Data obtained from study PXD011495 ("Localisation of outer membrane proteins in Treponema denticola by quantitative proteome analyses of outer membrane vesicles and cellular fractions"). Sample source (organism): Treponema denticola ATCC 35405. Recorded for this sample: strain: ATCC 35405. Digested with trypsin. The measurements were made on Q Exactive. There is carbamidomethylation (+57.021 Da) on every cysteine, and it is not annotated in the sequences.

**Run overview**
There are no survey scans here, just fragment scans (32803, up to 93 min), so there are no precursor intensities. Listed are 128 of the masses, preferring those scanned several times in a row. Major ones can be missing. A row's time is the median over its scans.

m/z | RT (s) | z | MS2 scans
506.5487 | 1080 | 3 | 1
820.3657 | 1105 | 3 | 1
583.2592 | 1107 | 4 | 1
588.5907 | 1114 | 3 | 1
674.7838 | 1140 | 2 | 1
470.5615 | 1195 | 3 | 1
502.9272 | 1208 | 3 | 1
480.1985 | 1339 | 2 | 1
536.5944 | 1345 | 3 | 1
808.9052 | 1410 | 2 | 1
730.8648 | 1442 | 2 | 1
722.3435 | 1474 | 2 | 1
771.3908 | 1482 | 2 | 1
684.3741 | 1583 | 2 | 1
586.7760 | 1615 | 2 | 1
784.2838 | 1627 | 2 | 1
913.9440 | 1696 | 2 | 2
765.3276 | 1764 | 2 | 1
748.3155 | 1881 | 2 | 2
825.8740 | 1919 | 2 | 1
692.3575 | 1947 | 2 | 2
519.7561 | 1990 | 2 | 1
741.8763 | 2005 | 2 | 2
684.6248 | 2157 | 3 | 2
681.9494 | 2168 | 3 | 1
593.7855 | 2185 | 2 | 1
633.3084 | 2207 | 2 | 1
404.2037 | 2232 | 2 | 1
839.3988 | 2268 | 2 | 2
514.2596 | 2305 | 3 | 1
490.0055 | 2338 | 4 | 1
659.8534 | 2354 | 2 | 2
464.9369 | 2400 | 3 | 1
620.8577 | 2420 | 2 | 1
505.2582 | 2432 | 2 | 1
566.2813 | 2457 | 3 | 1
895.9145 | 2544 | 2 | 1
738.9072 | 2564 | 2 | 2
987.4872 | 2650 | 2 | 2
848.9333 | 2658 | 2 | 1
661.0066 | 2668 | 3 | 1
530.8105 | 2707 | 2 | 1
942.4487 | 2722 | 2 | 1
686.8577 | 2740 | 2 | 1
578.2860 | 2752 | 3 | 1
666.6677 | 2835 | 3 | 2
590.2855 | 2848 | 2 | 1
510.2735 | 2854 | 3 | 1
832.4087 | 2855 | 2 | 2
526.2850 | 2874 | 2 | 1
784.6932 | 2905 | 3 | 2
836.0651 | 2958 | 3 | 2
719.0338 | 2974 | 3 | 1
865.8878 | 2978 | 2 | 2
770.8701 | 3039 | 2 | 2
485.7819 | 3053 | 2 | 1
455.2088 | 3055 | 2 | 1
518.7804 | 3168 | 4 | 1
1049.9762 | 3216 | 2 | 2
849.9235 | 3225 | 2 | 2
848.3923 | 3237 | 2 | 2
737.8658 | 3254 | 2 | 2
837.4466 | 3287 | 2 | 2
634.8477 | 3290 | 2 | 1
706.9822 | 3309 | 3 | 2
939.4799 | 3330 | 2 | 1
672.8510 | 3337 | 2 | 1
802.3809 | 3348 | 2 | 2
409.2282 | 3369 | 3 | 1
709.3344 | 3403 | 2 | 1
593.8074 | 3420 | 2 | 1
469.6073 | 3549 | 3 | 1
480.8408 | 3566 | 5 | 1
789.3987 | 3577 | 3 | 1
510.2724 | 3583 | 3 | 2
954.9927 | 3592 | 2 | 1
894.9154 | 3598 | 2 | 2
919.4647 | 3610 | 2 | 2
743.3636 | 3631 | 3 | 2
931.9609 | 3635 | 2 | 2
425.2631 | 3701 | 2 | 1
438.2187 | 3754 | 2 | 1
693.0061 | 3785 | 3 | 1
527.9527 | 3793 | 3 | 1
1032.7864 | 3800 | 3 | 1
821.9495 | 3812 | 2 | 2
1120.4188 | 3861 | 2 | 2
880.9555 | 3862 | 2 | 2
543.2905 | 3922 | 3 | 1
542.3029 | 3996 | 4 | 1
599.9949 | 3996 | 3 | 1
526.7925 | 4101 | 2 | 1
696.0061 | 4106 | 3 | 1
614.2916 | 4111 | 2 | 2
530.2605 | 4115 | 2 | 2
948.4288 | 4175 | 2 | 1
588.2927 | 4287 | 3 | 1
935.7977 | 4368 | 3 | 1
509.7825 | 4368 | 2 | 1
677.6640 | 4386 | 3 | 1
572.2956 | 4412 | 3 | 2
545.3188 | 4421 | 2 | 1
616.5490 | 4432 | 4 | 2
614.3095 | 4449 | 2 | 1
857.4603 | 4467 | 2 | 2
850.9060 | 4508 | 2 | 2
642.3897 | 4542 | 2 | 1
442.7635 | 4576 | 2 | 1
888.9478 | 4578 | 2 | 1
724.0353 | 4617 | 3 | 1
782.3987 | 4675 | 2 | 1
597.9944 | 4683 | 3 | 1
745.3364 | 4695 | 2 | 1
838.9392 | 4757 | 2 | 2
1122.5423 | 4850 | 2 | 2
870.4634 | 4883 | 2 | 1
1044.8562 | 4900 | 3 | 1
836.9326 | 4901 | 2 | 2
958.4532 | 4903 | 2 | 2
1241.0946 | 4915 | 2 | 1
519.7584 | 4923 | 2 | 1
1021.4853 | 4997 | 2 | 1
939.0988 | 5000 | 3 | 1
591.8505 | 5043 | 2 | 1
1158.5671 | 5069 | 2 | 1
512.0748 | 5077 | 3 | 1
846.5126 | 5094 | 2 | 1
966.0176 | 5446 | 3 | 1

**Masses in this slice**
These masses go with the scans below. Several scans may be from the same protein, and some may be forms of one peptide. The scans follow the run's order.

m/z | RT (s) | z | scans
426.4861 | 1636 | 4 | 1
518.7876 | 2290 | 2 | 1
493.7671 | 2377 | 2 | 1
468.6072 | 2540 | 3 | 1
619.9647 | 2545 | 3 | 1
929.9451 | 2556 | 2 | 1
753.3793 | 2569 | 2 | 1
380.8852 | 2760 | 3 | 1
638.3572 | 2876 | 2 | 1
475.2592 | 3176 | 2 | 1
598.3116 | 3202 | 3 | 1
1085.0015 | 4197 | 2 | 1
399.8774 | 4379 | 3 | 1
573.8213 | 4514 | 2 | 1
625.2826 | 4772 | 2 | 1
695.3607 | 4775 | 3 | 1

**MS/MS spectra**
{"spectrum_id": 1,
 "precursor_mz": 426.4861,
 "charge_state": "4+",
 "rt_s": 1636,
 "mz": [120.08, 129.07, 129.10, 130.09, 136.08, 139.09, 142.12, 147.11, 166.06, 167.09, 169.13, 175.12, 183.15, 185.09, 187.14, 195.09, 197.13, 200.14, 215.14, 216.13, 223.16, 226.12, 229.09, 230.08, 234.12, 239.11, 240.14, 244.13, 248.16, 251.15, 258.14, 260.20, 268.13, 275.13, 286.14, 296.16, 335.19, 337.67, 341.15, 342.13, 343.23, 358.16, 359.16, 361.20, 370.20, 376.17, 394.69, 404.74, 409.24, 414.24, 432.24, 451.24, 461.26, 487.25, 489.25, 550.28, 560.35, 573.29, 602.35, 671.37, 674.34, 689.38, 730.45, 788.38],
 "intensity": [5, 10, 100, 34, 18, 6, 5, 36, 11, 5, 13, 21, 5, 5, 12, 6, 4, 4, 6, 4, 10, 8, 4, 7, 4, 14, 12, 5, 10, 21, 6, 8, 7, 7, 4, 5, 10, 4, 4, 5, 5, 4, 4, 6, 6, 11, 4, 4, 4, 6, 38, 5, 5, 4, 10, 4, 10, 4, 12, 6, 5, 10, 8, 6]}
Possible identities:
#1 ITHHLANNIEKPSTK (very strong)
From: Metallo-beta-lactamase family protein (TDE_1444, Q73MR4)
Identified fragments:
mz,ion
147.11,y1+
248.16,y2+
335.19,y3+
432.24,y4+
689.38,y6+
215.14,b2+
489.25,b4+
451.24,b8++
129.10,y1-H2O+
130.09,y1-NH3+
414.24,y4-H2O+
671.37,y6-H2O+
197.13,b2-H2O+
187.14,a2+
461.26,a4+
268.13,int. PST-H2O
286.14,int. PST
358.16,int. THH-H2O
376.17,int. THH

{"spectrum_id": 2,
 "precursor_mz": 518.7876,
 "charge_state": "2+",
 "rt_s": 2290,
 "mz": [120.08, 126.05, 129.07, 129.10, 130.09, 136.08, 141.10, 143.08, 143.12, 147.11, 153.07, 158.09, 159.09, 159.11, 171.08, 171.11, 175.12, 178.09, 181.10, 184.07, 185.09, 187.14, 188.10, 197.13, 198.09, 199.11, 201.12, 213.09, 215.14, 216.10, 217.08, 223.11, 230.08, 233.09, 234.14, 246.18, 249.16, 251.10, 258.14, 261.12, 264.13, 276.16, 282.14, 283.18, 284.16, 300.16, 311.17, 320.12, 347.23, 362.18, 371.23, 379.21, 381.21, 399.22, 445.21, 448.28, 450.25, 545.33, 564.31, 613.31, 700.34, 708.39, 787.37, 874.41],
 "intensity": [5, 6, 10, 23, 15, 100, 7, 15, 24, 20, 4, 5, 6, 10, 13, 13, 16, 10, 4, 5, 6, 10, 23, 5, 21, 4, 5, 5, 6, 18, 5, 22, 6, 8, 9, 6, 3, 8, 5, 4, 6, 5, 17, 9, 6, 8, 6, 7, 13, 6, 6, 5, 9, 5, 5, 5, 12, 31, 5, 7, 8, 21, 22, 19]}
Possible identities:
#1 NTIYPTTVK (very strong)
From: ParA family ATPase (TDE_0607, Q73Q37)
Identified fragments:
mz,ion
147.11,y1+
246.18,y2+
347.23,y3+
448.28,y4+
545.33,y5+
708.39,y6+
216.10,b2+
129.10,y1-H2O+
130.09,y1-NH3+
198.09,b2-H2O+
311.17,b3-H2O+
188.10,a2+
282.14,int. PTT-H2O
300.16,int. PTT
399.22,int. PTTV
136.08,immonium Y
Probable second peptide in the scan: YSSSYAGFR/2 at m/z 519.24, with y1+ 175.12, b2+ 251.10, y3+ 379.21, y4+ 450.25, y5+ 613.31, y6+ 700.34, y7+ 787.37, y8+ 874.41

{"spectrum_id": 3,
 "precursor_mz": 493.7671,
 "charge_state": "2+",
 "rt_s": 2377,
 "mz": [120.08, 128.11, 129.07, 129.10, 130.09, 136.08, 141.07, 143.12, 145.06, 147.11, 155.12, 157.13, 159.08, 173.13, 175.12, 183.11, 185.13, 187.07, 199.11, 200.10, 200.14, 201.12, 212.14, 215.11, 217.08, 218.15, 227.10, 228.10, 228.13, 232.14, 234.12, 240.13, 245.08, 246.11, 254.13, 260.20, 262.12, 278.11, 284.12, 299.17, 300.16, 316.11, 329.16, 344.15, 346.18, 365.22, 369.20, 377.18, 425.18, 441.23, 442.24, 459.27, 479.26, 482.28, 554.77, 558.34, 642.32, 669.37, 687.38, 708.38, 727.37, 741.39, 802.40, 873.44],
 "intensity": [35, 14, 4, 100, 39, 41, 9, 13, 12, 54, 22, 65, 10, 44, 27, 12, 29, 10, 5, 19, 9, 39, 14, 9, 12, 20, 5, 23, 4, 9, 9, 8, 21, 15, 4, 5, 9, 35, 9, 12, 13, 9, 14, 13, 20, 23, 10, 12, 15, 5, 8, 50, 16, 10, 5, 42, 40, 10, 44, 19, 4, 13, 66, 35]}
Possible identities:
#1 LADEVLNRG (very strong)
From: ParA family ATPase (TDE_0607, Q73Q37)
Identified fragments:
mz,ion
232.14,y2+
346.18,y3+
459.27,y4+
558.34,y5+
687.38,y6+
802.40,y7+
873.44,y8+
185.13,b2+
300.16,b3+
215.11,y2-NH3+
329.16,y3-NH3+
442.24,y4-NH3+
669.37,y6-H2O+
157.13,a2+
316.11,int. ADE
344.15,int. DEV
Probable second peptide in the scan: SGTVYNFAK/2 at m/z 493.75, with b2+ 145.06, y1+ 147.11, y2+ 218.15, b3+ 246.11, y3+ 365.22, y4+ 479.26, y5+ 642.32, y6+ 741.39

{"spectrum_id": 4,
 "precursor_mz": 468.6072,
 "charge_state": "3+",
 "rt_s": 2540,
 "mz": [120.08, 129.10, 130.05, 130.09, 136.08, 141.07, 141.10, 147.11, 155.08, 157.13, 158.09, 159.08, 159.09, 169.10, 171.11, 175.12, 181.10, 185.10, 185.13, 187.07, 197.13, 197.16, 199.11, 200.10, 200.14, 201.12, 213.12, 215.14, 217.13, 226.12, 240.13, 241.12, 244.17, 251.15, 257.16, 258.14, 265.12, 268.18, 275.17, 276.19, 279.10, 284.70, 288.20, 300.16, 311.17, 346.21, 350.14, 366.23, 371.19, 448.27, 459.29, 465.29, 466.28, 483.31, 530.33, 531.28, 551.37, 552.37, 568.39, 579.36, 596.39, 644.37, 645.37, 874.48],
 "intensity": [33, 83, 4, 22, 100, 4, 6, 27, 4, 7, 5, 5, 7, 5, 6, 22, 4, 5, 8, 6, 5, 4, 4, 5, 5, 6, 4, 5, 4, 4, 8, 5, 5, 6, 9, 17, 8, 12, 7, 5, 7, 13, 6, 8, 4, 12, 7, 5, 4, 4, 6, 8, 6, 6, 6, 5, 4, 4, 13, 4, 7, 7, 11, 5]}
Possible identities:
#1 KRPTIYDALAQK (very strong)
From: ParA family ATPase (TDE_0607, Q73Q37)
Identified fragments:
mz,ion
147.11,y1+
275.17,y2+
346.21,y3+
459.29,y4+
530.33,y5+
483.31,b4+
596.39,b5+
874.48,b7+
129.10,y1-H2O+
130.09,y1-NH3+
257.16,y2-H2O+
258.14,y2-NH3+
268.18,b2-NH3+
465.29,b4-H2O+
466.28,b4-NH3+
579.36,b5-NH3+
568.39,a5+
300.16,int. DAL
350.14,int. YDA
371.19,int. DALA
136.08,immonium Y

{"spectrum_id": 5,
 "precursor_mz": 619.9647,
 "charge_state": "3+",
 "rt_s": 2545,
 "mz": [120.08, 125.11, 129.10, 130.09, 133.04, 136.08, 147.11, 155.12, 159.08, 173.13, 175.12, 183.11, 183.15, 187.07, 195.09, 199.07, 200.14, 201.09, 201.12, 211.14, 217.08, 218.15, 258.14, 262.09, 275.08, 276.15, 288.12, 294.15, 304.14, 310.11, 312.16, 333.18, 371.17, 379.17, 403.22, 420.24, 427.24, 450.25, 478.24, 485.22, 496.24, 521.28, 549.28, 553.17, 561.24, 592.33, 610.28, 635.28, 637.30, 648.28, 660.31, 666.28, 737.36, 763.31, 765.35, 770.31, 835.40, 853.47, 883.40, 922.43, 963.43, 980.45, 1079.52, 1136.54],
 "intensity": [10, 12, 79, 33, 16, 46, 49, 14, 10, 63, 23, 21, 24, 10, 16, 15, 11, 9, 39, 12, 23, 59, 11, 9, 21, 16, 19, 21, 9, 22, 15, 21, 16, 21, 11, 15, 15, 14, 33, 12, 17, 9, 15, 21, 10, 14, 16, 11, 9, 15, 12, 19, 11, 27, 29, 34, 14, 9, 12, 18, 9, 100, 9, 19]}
Possible identities:
#1 LSEAPSHGVPICNYDAK (very strong)
From: ParA family ATPase (TDE_0607, Q73Q37)
Identified fragments:
mz,ion
147.11,y1+
218.15,y2+
333.18,y3+
496.24,y4+
610.28,y5+
770.31,y6+
883.40,y7+
980.45,y8+
1079.52,y9+
1136.54,y10+
637.30,y11++
201.12,b2+
129.10,y1-H2O+
130.09,y1-NH3+
200.14,y2-H2O+
963.43,y8-NH3+
183.11,b2-H2O+
312.16,b3-H2O+
173.13,a2+
159.08,int. DA-CO
183.15,int. PI-CO
187.07,int. DA
195.09,int. HG
199.07,int. SE-H2O
201.09,int. EA
211.14,int. PI
217.08,int. SE
275.08,int. CN
288.12,int. SEA
294.15,int. HGV
371.17,int. PIC
379.17,int. PSHG
478.24,int. PSHGV
485.22,int. PICN
553.17,int. CNYD
648.28,int. PICNY
763.31,int. PICNYD
133.04,immonium C(cam)
136.08,immonium Y

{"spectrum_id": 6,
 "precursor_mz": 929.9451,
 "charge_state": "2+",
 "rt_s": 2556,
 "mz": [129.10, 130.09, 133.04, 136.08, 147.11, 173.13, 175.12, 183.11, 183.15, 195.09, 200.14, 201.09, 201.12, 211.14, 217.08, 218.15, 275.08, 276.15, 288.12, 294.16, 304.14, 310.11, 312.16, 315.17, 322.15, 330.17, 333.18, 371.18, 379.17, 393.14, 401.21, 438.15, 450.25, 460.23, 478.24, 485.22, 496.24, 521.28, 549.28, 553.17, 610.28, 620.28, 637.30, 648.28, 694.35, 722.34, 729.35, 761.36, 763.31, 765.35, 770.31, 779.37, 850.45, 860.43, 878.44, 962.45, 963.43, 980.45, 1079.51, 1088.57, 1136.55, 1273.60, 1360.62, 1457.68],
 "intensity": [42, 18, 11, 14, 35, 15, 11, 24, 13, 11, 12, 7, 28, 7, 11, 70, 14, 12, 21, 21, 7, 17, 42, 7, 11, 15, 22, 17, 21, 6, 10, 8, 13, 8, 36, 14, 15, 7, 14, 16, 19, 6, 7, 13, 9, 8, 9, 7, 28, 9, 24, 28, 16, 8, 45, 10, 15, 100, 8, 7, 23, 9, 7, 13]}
Possible identities:
#1 LSEAPSHGVPICNYDAK isolated at M+1 (very strong)
From: ParA family ATPase (TDE_0607, Q73Q37)
Identified fragments:
mz,ion
147.11,y1+
218.15,y2+
333.18,y3+
496.24,y4+
610.28,y5+
770.31,y6+
980.45,y8+
1079.51,y9+
1136.55,y10+
1273.60,y11+
637.30,y11++
1360.62,y12+
1457.68,y13+
729.35,y13++
201.12,b2+
330.17,b3+
401.21,b4+
722.34,b7+
779.37,b8+
878.44,b9+
1088.57,b11+
129.10,y1-H2O+
130.09,y1-NH3+
200.14,y2-H2O+
315.17,y3-H2O+
962.45,y8-H2O+
963.43,y8-NH3+
183.11,b2-H2O+
312.16,b3-H2O+
761.36,b8-H2O+
860.43,b9-H2O+
173.13,a2+
694.35,a7+
850.45,a9+
183.15,int. PI-CO
195.09,int. HG
201.09,int. EA
211.14,int. PI
217.08,int. SE
275.08,int. CN
288.12,int. SEA
294.16,int. HGV
304.14,int. PSH-H2O
322.15,int. PSH
371.18,int. PIC
379.17,int. PSHG
438.15,int. CNY
478.24,int. PSHGV
485.22,int. PICN
553.17,int. CNYD
648.28,int. PICNY
763.31,int. PICNYD
133.04,immonium C(cam)
136.08,immonium Y

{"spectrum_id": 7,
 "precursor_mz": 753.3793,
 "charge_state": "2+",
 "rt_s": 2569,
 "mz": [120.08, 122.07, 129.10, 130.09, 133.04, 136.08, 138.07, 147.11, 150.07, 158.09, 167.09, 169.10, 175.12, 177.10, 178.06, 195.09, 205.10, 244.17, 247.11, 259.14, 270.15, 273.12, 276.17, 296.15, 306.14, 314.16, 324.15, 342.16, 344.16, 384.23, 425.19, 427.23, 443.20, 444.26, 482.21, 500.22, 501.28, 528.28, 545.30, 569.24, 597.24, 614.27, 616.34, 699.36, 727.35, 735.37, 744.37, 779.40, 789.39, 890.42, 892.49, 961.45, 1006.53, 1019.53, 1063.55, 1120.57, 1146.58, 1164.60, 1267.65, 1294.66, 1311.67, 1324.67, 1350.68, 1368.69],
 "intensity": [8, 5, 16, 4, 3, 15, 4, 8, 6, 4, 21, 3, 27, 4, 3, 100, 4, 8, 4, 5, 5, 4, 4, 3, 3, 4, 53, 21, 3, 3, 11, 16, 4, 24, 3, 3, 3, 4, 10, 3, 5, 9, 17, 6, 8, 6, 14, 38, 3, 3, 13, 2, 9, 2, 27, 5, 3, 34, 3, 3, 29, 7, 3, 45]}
Possible identities:
#1 HGFTGNIYATPATR (very strong)
From: Metallo-beta-lactamase family protein (TDE_1444, Q73MR4)
Identified fragments:
mz,ion
175.12,y1+
276.17,y2+
444.26,y4+
545.30,y5+
616.34,y6+
779.40,y7+
892.49,y8+
1006.53,y9+
1063.55,y10+
1164.60,y11+
1311.67,y12+
1368.69,y13+
195.09,b2+
342.16,b3+
443.20,b4+
500.22,b5+
614.27,b6+
727.35,b7+
890.42,b8+
961.45,b9+
158.09,y1-NH3+
259.14,y2-NH3+
427.23,y4-NH3+
528.28,y5-NH3+
1146.58,y11-H2O+
1350.68,y13-H2O+
324.15,b3-H2O+
425.19,b4-H2O+
482.21,b5-H2O+
597.24,b6-NH3+
167.09,a2+
314.16,a3+
699.36,a7+
744.37,precursor-H2O++
169.10,int. PA
177.10,int. GF-CO
205.10,int. GF
270.15,int. ATP
273.12,int. TGN
306.14,int. GFT
120.08,immonium F
136.08,immonium Y

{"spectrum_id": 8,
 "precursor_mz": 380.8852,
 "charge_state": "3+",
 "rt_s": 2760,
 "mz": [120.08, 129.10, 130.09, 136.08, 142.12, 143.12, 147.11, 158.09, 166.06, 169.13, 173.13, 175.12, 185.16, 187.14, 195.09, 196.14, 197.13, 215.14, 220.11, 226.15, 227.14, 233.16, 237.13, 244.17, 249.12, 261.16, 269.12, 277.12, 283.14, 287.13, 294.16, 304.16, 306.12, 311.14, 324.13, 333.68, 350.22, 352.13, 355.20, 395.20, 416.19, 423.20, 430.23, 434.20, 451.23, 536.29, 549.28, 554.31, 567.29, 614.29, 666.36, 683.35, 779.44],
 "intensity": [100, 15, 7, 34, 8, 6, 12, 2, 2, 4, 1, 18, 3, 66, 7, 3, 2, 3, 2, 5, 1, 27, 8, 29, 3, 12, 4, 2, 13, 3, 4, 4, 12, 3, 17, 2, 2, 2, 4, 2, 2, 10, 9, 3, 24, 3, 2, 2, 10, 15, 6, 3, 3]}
Possible identities:
#1 TIFLVHGEPK (very strong)
From: Metallo-beta-lactamase family protein (TDE_1444, Q73MR4)
Identified fragments:
mz,ion
147.11,y1+
244.17,y2+
430.23,y4+
567.29,y5+
666.36,y6+
333.68,y6++
779.44,y7+
215.14,b2+
129.10,y1-H2O+
130.09,y1-NH3+
226.15,y2-H2O+
227.14,y2-NH3+
355.20,y3-H2O+
549.28,y5-H2O+
197.13,b2-H2O+
187.14,a2+
195.09,int. HG
233.16,int. IF-CO
237.13,int. VH
261.16,int. IF
294.16,int. VHG
306.12,int. HGE-H2O
324.13,int. HGE
350.22,int. LVH
423.20,int. VHGE
120.08,immonium F

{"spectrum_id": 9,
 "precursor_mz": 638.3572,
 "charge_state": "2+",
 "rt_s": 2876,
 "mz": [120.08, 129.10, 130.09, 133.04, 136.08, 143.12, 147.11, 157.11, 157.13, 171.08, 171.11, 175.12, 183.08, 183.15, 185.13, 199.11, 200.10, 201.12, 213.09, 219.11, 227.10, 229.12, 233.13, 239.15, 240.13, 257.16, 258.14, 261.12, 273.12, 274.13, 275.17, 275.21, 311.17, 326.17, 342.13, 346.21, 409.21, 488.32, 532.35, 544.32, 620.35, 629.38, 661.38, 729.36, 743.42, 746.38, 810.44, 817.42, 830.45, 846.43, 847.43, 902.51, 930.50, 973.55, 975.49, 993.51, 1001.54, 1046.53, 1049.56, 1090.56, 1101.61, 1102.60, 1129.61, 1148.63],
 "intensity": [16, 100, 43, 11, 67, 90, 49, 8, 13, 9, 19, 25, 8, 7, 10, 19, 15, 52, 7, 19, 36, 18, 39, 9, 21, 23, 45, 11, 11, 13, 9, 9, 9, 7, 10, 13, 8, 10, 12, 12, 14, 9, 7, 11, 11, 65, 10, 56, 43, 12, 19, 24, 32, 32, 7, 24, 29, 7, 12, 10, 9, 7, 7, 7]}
Against scan 4, the neutral mass is about 128.10 Da lighter. Shared peaks include scan 4's y1+, y2+ and y3+. Shifted by that mass: that scan's b7+ to 746.38 (b6+ here).
Possible identities:
#1 RPTIYDALAQK (very strong)
From: ParA family ATPase (TDE_0607, Q73Q37)
Identified fragments:
mz,ion
147.11,y1+
275.17,y2+
346.21,y3+
746.38,b6+
817.42,b7+
409.21,b7++
930.50,b8+
1001.54,b9+
1129.61,b10+
129.10,y1-H2O+
130.09,y1-NH3+
257.16,y2-H2O+
258.14,y2-NH3+
729.36,b6-NH3+
902.51,a8+
973.55,a9+
1101.61,a10+
136.08,immonium Y

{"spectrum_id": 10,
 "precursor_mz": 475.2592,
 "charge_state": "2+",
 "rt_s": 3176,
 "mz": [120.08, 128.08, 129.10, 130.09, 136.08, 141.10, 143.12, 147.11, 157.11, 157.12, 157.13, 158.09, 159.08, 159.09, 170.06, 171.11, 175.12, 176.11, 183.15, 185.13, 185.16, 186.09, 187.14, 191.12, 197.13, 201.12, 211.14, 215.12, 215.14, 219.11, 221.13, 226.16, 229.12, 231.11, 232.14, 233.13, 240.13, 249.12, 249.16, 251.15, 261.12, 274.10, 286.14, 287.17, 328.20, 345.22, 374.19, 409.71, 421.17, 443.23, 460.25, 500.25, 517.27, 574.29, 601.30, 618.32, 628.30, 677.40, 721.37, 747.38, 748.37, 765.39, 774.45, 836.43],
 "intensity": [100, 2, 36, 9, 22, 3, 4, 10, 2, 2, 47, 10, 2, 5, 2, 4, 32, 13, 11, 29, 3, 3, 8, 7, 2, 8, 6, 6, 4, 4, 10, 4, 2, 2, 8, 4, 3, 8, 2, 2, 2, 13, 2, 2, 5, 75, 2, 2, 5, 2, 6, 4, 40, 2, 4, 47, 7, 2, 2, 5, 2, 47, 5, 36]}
Possible identities:
#1 IAFTGDLGR (very strong)
From: Metallo-beta-lactamase family protein (TDE_1444, Q73MR4)
Identified fragments:
mz,ion
175.12,y1+
232.14,y2+
345.22,y3+
460.25,y4+
517.27,y5+
618.32,y6+
765.39,y7+
836.43,y8+
185.13,b2+
157.11,y1-H2O+
158.09,y1-NH3+
215.12,y2-NH3+
328.20,y3-NH3+
443.23,y4-NH3+
500.25,y5-NH3+
601.30,y6-NH3+
747.38,y7-H2O+
748.37,y7-NH3+
374.19,y7-H2O++
409.71,y8-H2O++
157.13,a2+
143.12,int. LG-CO
159.08,int. TG
171.11,int. LG
191.12,int. AF-CO
201.12,int. DL-CO
219.11,int. AF
221.13,int. FT-CO
229.12,int. DL
231.11,int. FT-H2O
249.12,int. FT
274.10,int. TGD
286.14,int. GDL
421.17,int. FTGD
120.08,immonium F

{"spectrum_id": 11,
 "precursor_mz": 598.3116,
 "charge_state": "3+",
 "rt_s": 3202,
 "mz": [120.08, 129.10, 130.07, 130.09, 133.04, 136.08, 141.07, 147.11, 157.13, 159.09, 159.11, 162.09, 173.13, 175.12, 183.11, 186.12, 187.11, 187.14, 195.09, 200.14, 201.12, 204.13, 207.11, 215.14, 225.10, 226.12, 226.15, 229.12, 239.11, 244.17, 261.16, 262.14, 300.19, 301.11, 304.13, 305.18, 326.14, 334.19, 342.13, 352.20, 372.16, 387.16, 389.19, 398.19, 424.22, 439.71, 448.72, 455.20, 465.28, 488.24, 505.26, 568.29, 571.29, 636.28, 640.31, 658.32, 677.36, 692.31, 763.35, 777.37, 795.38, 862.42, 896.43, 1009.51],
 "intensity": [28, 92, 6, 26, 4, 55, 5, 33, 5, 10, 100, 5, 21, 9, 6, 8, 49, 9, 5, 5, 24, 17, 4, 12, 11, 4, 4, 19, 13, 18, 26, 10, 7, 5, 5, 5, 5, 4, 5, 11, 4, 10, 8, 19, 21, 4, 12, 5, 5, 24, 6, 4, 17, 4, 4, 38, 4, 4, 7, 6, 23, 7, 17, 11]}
Possible identities: not identified

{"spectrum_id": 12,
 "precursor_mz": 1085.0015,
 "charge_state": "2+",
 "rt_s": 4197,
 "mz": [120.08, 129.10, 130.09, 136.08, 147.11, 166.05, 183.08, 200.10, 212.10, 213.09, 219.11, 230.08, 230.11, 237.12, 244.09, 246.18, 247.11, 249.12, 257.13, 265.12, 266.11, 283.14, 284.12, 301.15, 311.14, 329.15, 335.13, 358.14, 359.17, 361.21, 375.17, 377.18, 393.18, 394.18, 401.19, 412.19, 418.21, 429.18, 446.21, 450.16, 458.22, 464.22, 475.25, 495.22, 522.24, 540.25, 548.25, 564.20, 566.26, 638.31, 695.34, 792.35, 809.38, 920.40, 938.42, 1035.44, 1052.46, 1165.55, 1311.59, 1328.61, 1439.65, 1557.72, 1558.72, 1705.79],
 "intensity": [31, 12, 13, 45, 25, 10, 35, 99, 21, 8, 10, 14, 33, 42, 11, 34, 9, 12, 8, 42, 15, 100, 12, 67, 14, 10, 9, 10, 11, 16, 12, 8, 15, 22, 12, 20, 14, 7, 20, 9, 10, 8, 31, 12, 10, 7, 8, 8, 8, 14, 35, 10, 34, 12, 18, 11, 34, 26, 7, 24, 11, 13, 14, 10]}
Possible identities:
#1 AQTYFTQYLNENGYNDVK isolated at M+1 (very strong)
From: Metallo-beta-lactamase family protein (TDE_1444, Q73MR4)
Identified fragments:
mz,ion
147.11,y1+
246.18,y2+
361.21,y3+
475.25,y4+
638.31,y5+
695.34,y6+
809.38,y7+
938.42,y8+
1052.46,y9+
1165.55,y10+
1328.61,y11+
1557.72,y13+
200.10,b2+
301.15,b3+
464.22,b4+
129.10,y1-H2O+
130.09,y1-NH3+
458.22,y4-NH3+
792.35,y7-NH3+
1035.44,y9-NH3+
1311.59,y11-NH3+
1439.65,y12-NH3+
183.08,b2-NH3+
283.14,b3-H2O+
446.21,b4-H2O+
212.10,int. QT-H2O
230.08,int. ND
230.11,int. QT
237.12,int. TY-CO
244.09,int. NE
247.11,int. TY-H2O
249.12,int. FT
265.12,int. TY
311.14,int. YF
329.15,int. NDV
335.13,int. NGY
358.14,int. NEN
359.17,int. FTQ-H2O
377.18,int. FTQ
394.18,int. TYF-H2O
412.19,int. TYF
450.16,int. GYND
540.25,int. QTYF
120.08,immonium F
136.08,immonium Y
1558.72,y13+ iso1

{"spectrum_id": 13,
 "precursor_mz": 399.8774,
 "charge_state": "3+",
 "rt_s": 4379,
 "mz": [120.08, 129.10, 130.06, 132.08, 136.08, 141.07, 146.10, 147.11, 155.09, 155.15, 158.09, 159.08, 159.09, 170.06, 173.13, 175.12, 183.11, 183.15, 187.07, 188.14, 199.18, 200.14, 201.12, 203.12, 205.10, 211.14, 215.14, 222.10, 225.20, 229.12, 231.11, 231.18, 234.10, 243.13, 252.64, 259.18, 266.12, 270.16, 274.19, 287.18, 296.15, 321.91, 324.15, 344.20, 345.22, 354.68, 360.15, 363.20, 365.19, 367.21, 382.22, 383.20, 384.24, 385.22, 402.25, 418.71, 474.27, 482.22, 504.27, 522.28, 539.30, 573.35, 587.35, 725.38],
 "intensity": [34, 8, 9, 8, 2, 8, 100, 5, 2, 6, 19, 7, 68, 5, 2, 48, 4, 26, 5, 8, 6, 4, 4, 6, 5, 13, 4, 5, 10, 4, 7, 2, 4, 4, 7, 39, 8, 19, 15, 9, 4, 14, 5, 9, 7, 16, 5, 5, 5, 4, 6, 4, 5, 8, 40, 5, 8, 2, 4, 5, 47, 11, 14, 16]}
Possible identities:
#1 (+26.02)-IFGEWHQVR (strong)
From: Metallo-beta-lactamase family protein (TDE_1444, Q73MR4)
Identified fragments:
mz,ion
175.12,y1+
274.19,y2+
402.25,y3+
539.30,y4+
270.16,y4++
725.38,y5+
363.20,y5++
287.18,b2+
344.20,b3+
158.09,y1-NH3+
384.24,y3-H2O+
385.22,y3-NH3+
522.28,y4-NH3+
354.68,y5-NH3++
418.71,y6-H2O++
259.18,a2+
159.08,int. GE-CO
187.07,int. GE
205.10,int. FG
266.12,int. HQ
296.15,int. WH-CO
324.15,int. WH
365.19,int. HQV
120.08,immonium F
159.09,immonium W

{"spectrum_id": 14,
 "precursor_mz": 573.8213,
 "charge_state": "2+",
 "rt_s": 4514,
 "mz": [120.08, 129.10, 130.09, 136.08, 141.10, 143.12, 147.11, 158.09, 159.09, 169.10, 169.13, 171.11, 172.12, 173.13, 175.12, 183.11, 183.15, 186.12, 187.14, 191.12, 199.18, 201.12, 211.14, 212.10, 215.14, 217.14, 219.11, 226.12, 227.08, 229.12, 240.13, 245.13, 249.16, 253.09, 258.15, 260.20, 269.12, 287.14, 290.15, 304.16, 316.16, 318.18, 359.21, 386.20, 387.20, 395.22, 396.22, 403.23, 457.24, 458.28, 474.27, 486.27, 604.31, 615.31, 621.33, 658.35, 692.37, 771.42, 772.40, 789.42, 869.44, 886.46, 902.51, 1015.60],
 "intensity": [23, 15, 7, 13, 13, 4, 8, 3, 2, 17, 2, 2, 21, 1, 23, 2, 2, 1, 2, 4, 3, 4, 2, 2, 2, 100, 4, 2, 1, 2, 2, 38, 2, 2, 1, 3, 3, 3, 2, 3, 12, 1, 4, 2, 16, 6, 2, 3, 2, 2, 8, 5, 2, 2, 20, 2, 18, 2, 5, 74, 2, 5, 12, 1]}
Possible identities:
#1 MIIPAFAVER (very strong)
From: Metallo-beta-lactamase family protein (TDE_1444, Q73MR4)
Identified fragments:
mz,ion
175.12,y1+
304.16,y2+
403.23,y3+
474.27,y4+
621.33,y5+
692.37,y6+
789.42,y7+
395.22,y7++
902.51,y8+
1015.60,y9+
245.13,b2+
158.09,y1-NH3+
287.14,y2-NH3+
386.20,y3-NH3+
457.24,y4-NH3+
604.31,y5-NH3+
771.42,y7-H2O+
772.40,y7-NH3+
217.14,a2+
141.10,int. PA-CO
143.12,int. AV-CO
169.10,int. PA
171.11,int. AV
183.15,int. IP-CO
191.12,int. AF-CO
201.12,int. VE-CO
211.14,int. IP
219.11,int. AF
229.12,int. VE
290.15,int. AFA
316.16,int. PAF
318.18,int. FAV
387.20,int. PAFA
486.27,int. PAFAV
615.31,int. PAFAVE
120.08,immonium F

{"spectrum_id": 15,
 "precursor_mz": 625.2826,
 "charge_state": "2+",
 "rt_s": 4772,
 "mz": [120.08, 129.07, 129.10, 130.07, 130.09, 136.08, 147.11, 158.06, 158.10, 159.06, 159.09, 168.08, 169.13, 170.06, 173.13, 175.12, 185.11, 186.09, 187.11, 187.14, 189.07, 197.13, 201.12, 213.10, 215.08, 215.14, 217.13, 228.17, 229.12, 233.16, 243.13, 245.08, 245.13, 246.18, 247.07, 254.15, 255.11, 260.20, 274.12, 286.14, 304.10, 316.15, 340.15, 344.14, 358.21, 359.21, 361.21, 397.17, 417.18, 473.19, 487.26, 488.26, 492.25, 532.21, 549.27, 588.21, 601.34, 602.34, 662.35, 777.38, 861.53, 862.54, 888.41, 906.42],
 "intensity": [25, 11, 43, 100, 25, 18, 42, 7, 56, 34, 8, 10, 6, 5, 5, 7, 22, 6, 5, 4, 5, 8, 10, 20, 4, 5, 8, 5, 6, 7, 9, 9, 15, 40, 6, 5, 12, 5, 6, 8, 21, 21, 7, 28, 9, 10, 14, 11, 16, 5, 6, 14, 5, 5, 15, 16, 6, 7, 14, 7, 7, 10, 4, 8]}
Possible identities: unassigned

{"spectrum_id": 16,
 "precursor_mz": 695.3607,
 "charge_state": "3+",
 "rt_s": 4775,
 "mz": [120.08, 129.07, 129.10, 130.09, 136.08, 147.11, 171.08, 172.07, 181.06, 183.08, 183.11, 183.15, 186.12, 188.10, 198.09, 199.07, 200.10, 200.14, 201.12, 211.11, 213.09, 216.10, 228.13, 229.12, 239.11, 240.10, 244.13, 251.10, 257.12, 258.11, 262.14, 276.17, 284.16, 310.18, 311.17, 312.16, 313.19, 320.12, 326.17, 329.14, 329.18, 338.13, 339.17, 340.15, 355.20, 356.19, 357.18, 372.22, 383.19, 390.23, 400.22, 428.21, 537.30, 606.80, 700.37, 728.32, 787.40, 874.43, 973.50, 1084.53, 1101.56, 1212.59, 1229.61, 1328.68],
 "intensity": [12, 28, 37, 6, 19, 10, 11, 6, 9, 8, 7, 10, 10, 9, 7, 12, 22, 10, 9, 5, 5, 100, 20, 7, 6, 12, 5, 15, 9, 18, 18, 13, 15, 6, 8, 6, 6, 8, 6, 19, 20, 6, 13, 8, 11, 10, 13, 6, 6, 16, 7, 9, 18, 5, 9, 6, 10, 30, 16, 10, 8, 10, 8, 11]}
Possible identities:
#1 TNLAQEVVQQVSSYFKDK (very strong)
From: ParA family ATPase (TDE_0607, Q73Q37)
Identified fragments:
mz,ion
147.11,y1+
262.14,y2+
390.23,y3+
537.30,y4+
700.37,y5+
787.40,y6+
874.43,y7+
973.50,y8+
1101.56,y9+
1229.61,y10+
1328.68,y11+
216.10,b2+
329.18,b3+
400.22,b4+
129.10,y1-H2O+
130.09,y1-NH3+
244.13,y2-H2O+
372.22,y3-H2O+
1084.53,y9-NH3+
1212.59,y10-NH3+
606.80,y10-NH3++
198.09,b2-H2O+
199.07,b2-NH3+
311.17,b3-H2O+
312.16,b3-NH3+
383.19,b4-NH3+
188.10,a2+
200.10,int. AQ
200.14,int. NL-CO
201.12,int. EV-CO
211.11,int. EV-H2O
228.13,int. NL
229.12,int. EV
240.10,int. QE-H2O
251.10,int. SY
257.12,int. QQ
258.11,int. QE
276.17,int. FK
313.19,int. LAQ
320.12,int. SSY-H2O
329.14,int. AQE
338.13,int. SSY
339.17,int. QEV-H2O
356.19,int. VQQ
357.18,int. QEV
428.21,int. AQEV
120.08,immonium F
136.08,immonium Y

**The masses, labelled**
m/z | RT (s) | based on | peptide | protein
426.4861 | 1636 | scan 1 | ITHHLANNIEKPSTK | Metallo-beta-lactamase family protein (Q73MR4)
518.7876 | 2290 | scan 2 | NTIYPTTVK | ParA family ATPase (Q73Q37)
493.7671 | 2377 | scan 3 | LADEVLNRG | ParA family ATPase (Q73Q37)
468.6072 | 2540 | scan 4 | KRPTIYDALAQK | ParA family ATPase (Q73Q37)
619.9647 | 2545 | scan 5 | LSEAPSHGVPICNYDAK | ParA family ATPase (Q73Q37)
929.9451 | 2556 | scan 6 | LSEAPSHGVPICNYDAK isolated at M+1 | ParA family ATPase (Q73Q37)
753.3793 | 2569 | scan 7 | HGFTGNIYATPATR | Metallo-beta-lactamase family protein (Q73MR4)
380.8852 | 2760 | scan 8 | TIFLVHGEPK | Metallo-beta-lactamase family protein (Q73MR4)
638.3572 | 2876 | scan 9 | RPTIYDALAQK | ParA family ATPase (Q73Q37)
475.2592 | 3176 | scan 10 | IAFTGDLGR | Metallo-beta-lactamase family protein (Q73MR4)
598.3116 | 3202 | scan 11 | not assigned | -
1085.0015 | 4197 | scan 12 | AQTYFTQYLNENGYNDVK isolated at M+1 | Metallo-beta-lactamase family protein (Q73MR4)
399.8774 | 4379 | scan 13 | (+26.02)-IFGEWHQVR | Metallo-beta-lactamase family protein (Q73MR4)
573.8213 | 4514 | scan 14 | MIIPAFAVER | Metallo-beta-lactamase family protein (Q73MR4)
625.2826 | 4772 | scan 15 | not assigned | -
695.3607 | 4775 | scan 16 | TNLAQEVVQQVSSYFKDK | ParA family ATPase (Q73Q37)

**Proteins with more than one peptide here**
- Scans 1, 7, 8, 10, 12, 13 and 14: 7 peptides of Metallo-beta-lactamase family protein (TDE_1444, Q73MR4). These scans cover residues 78-91, 186-194, 247-256, 353-367, 392-400 and 432-459 of its 470 residues.
- Scans 2, 3, 4, 5, 6, 9 and 16: 6 peptides of ParA family ATPase (TDE_0607, Q73Q37). These scans cover residues 54-65, 70-78, 188-205, 217-233 and 243-251 of its 251 residues.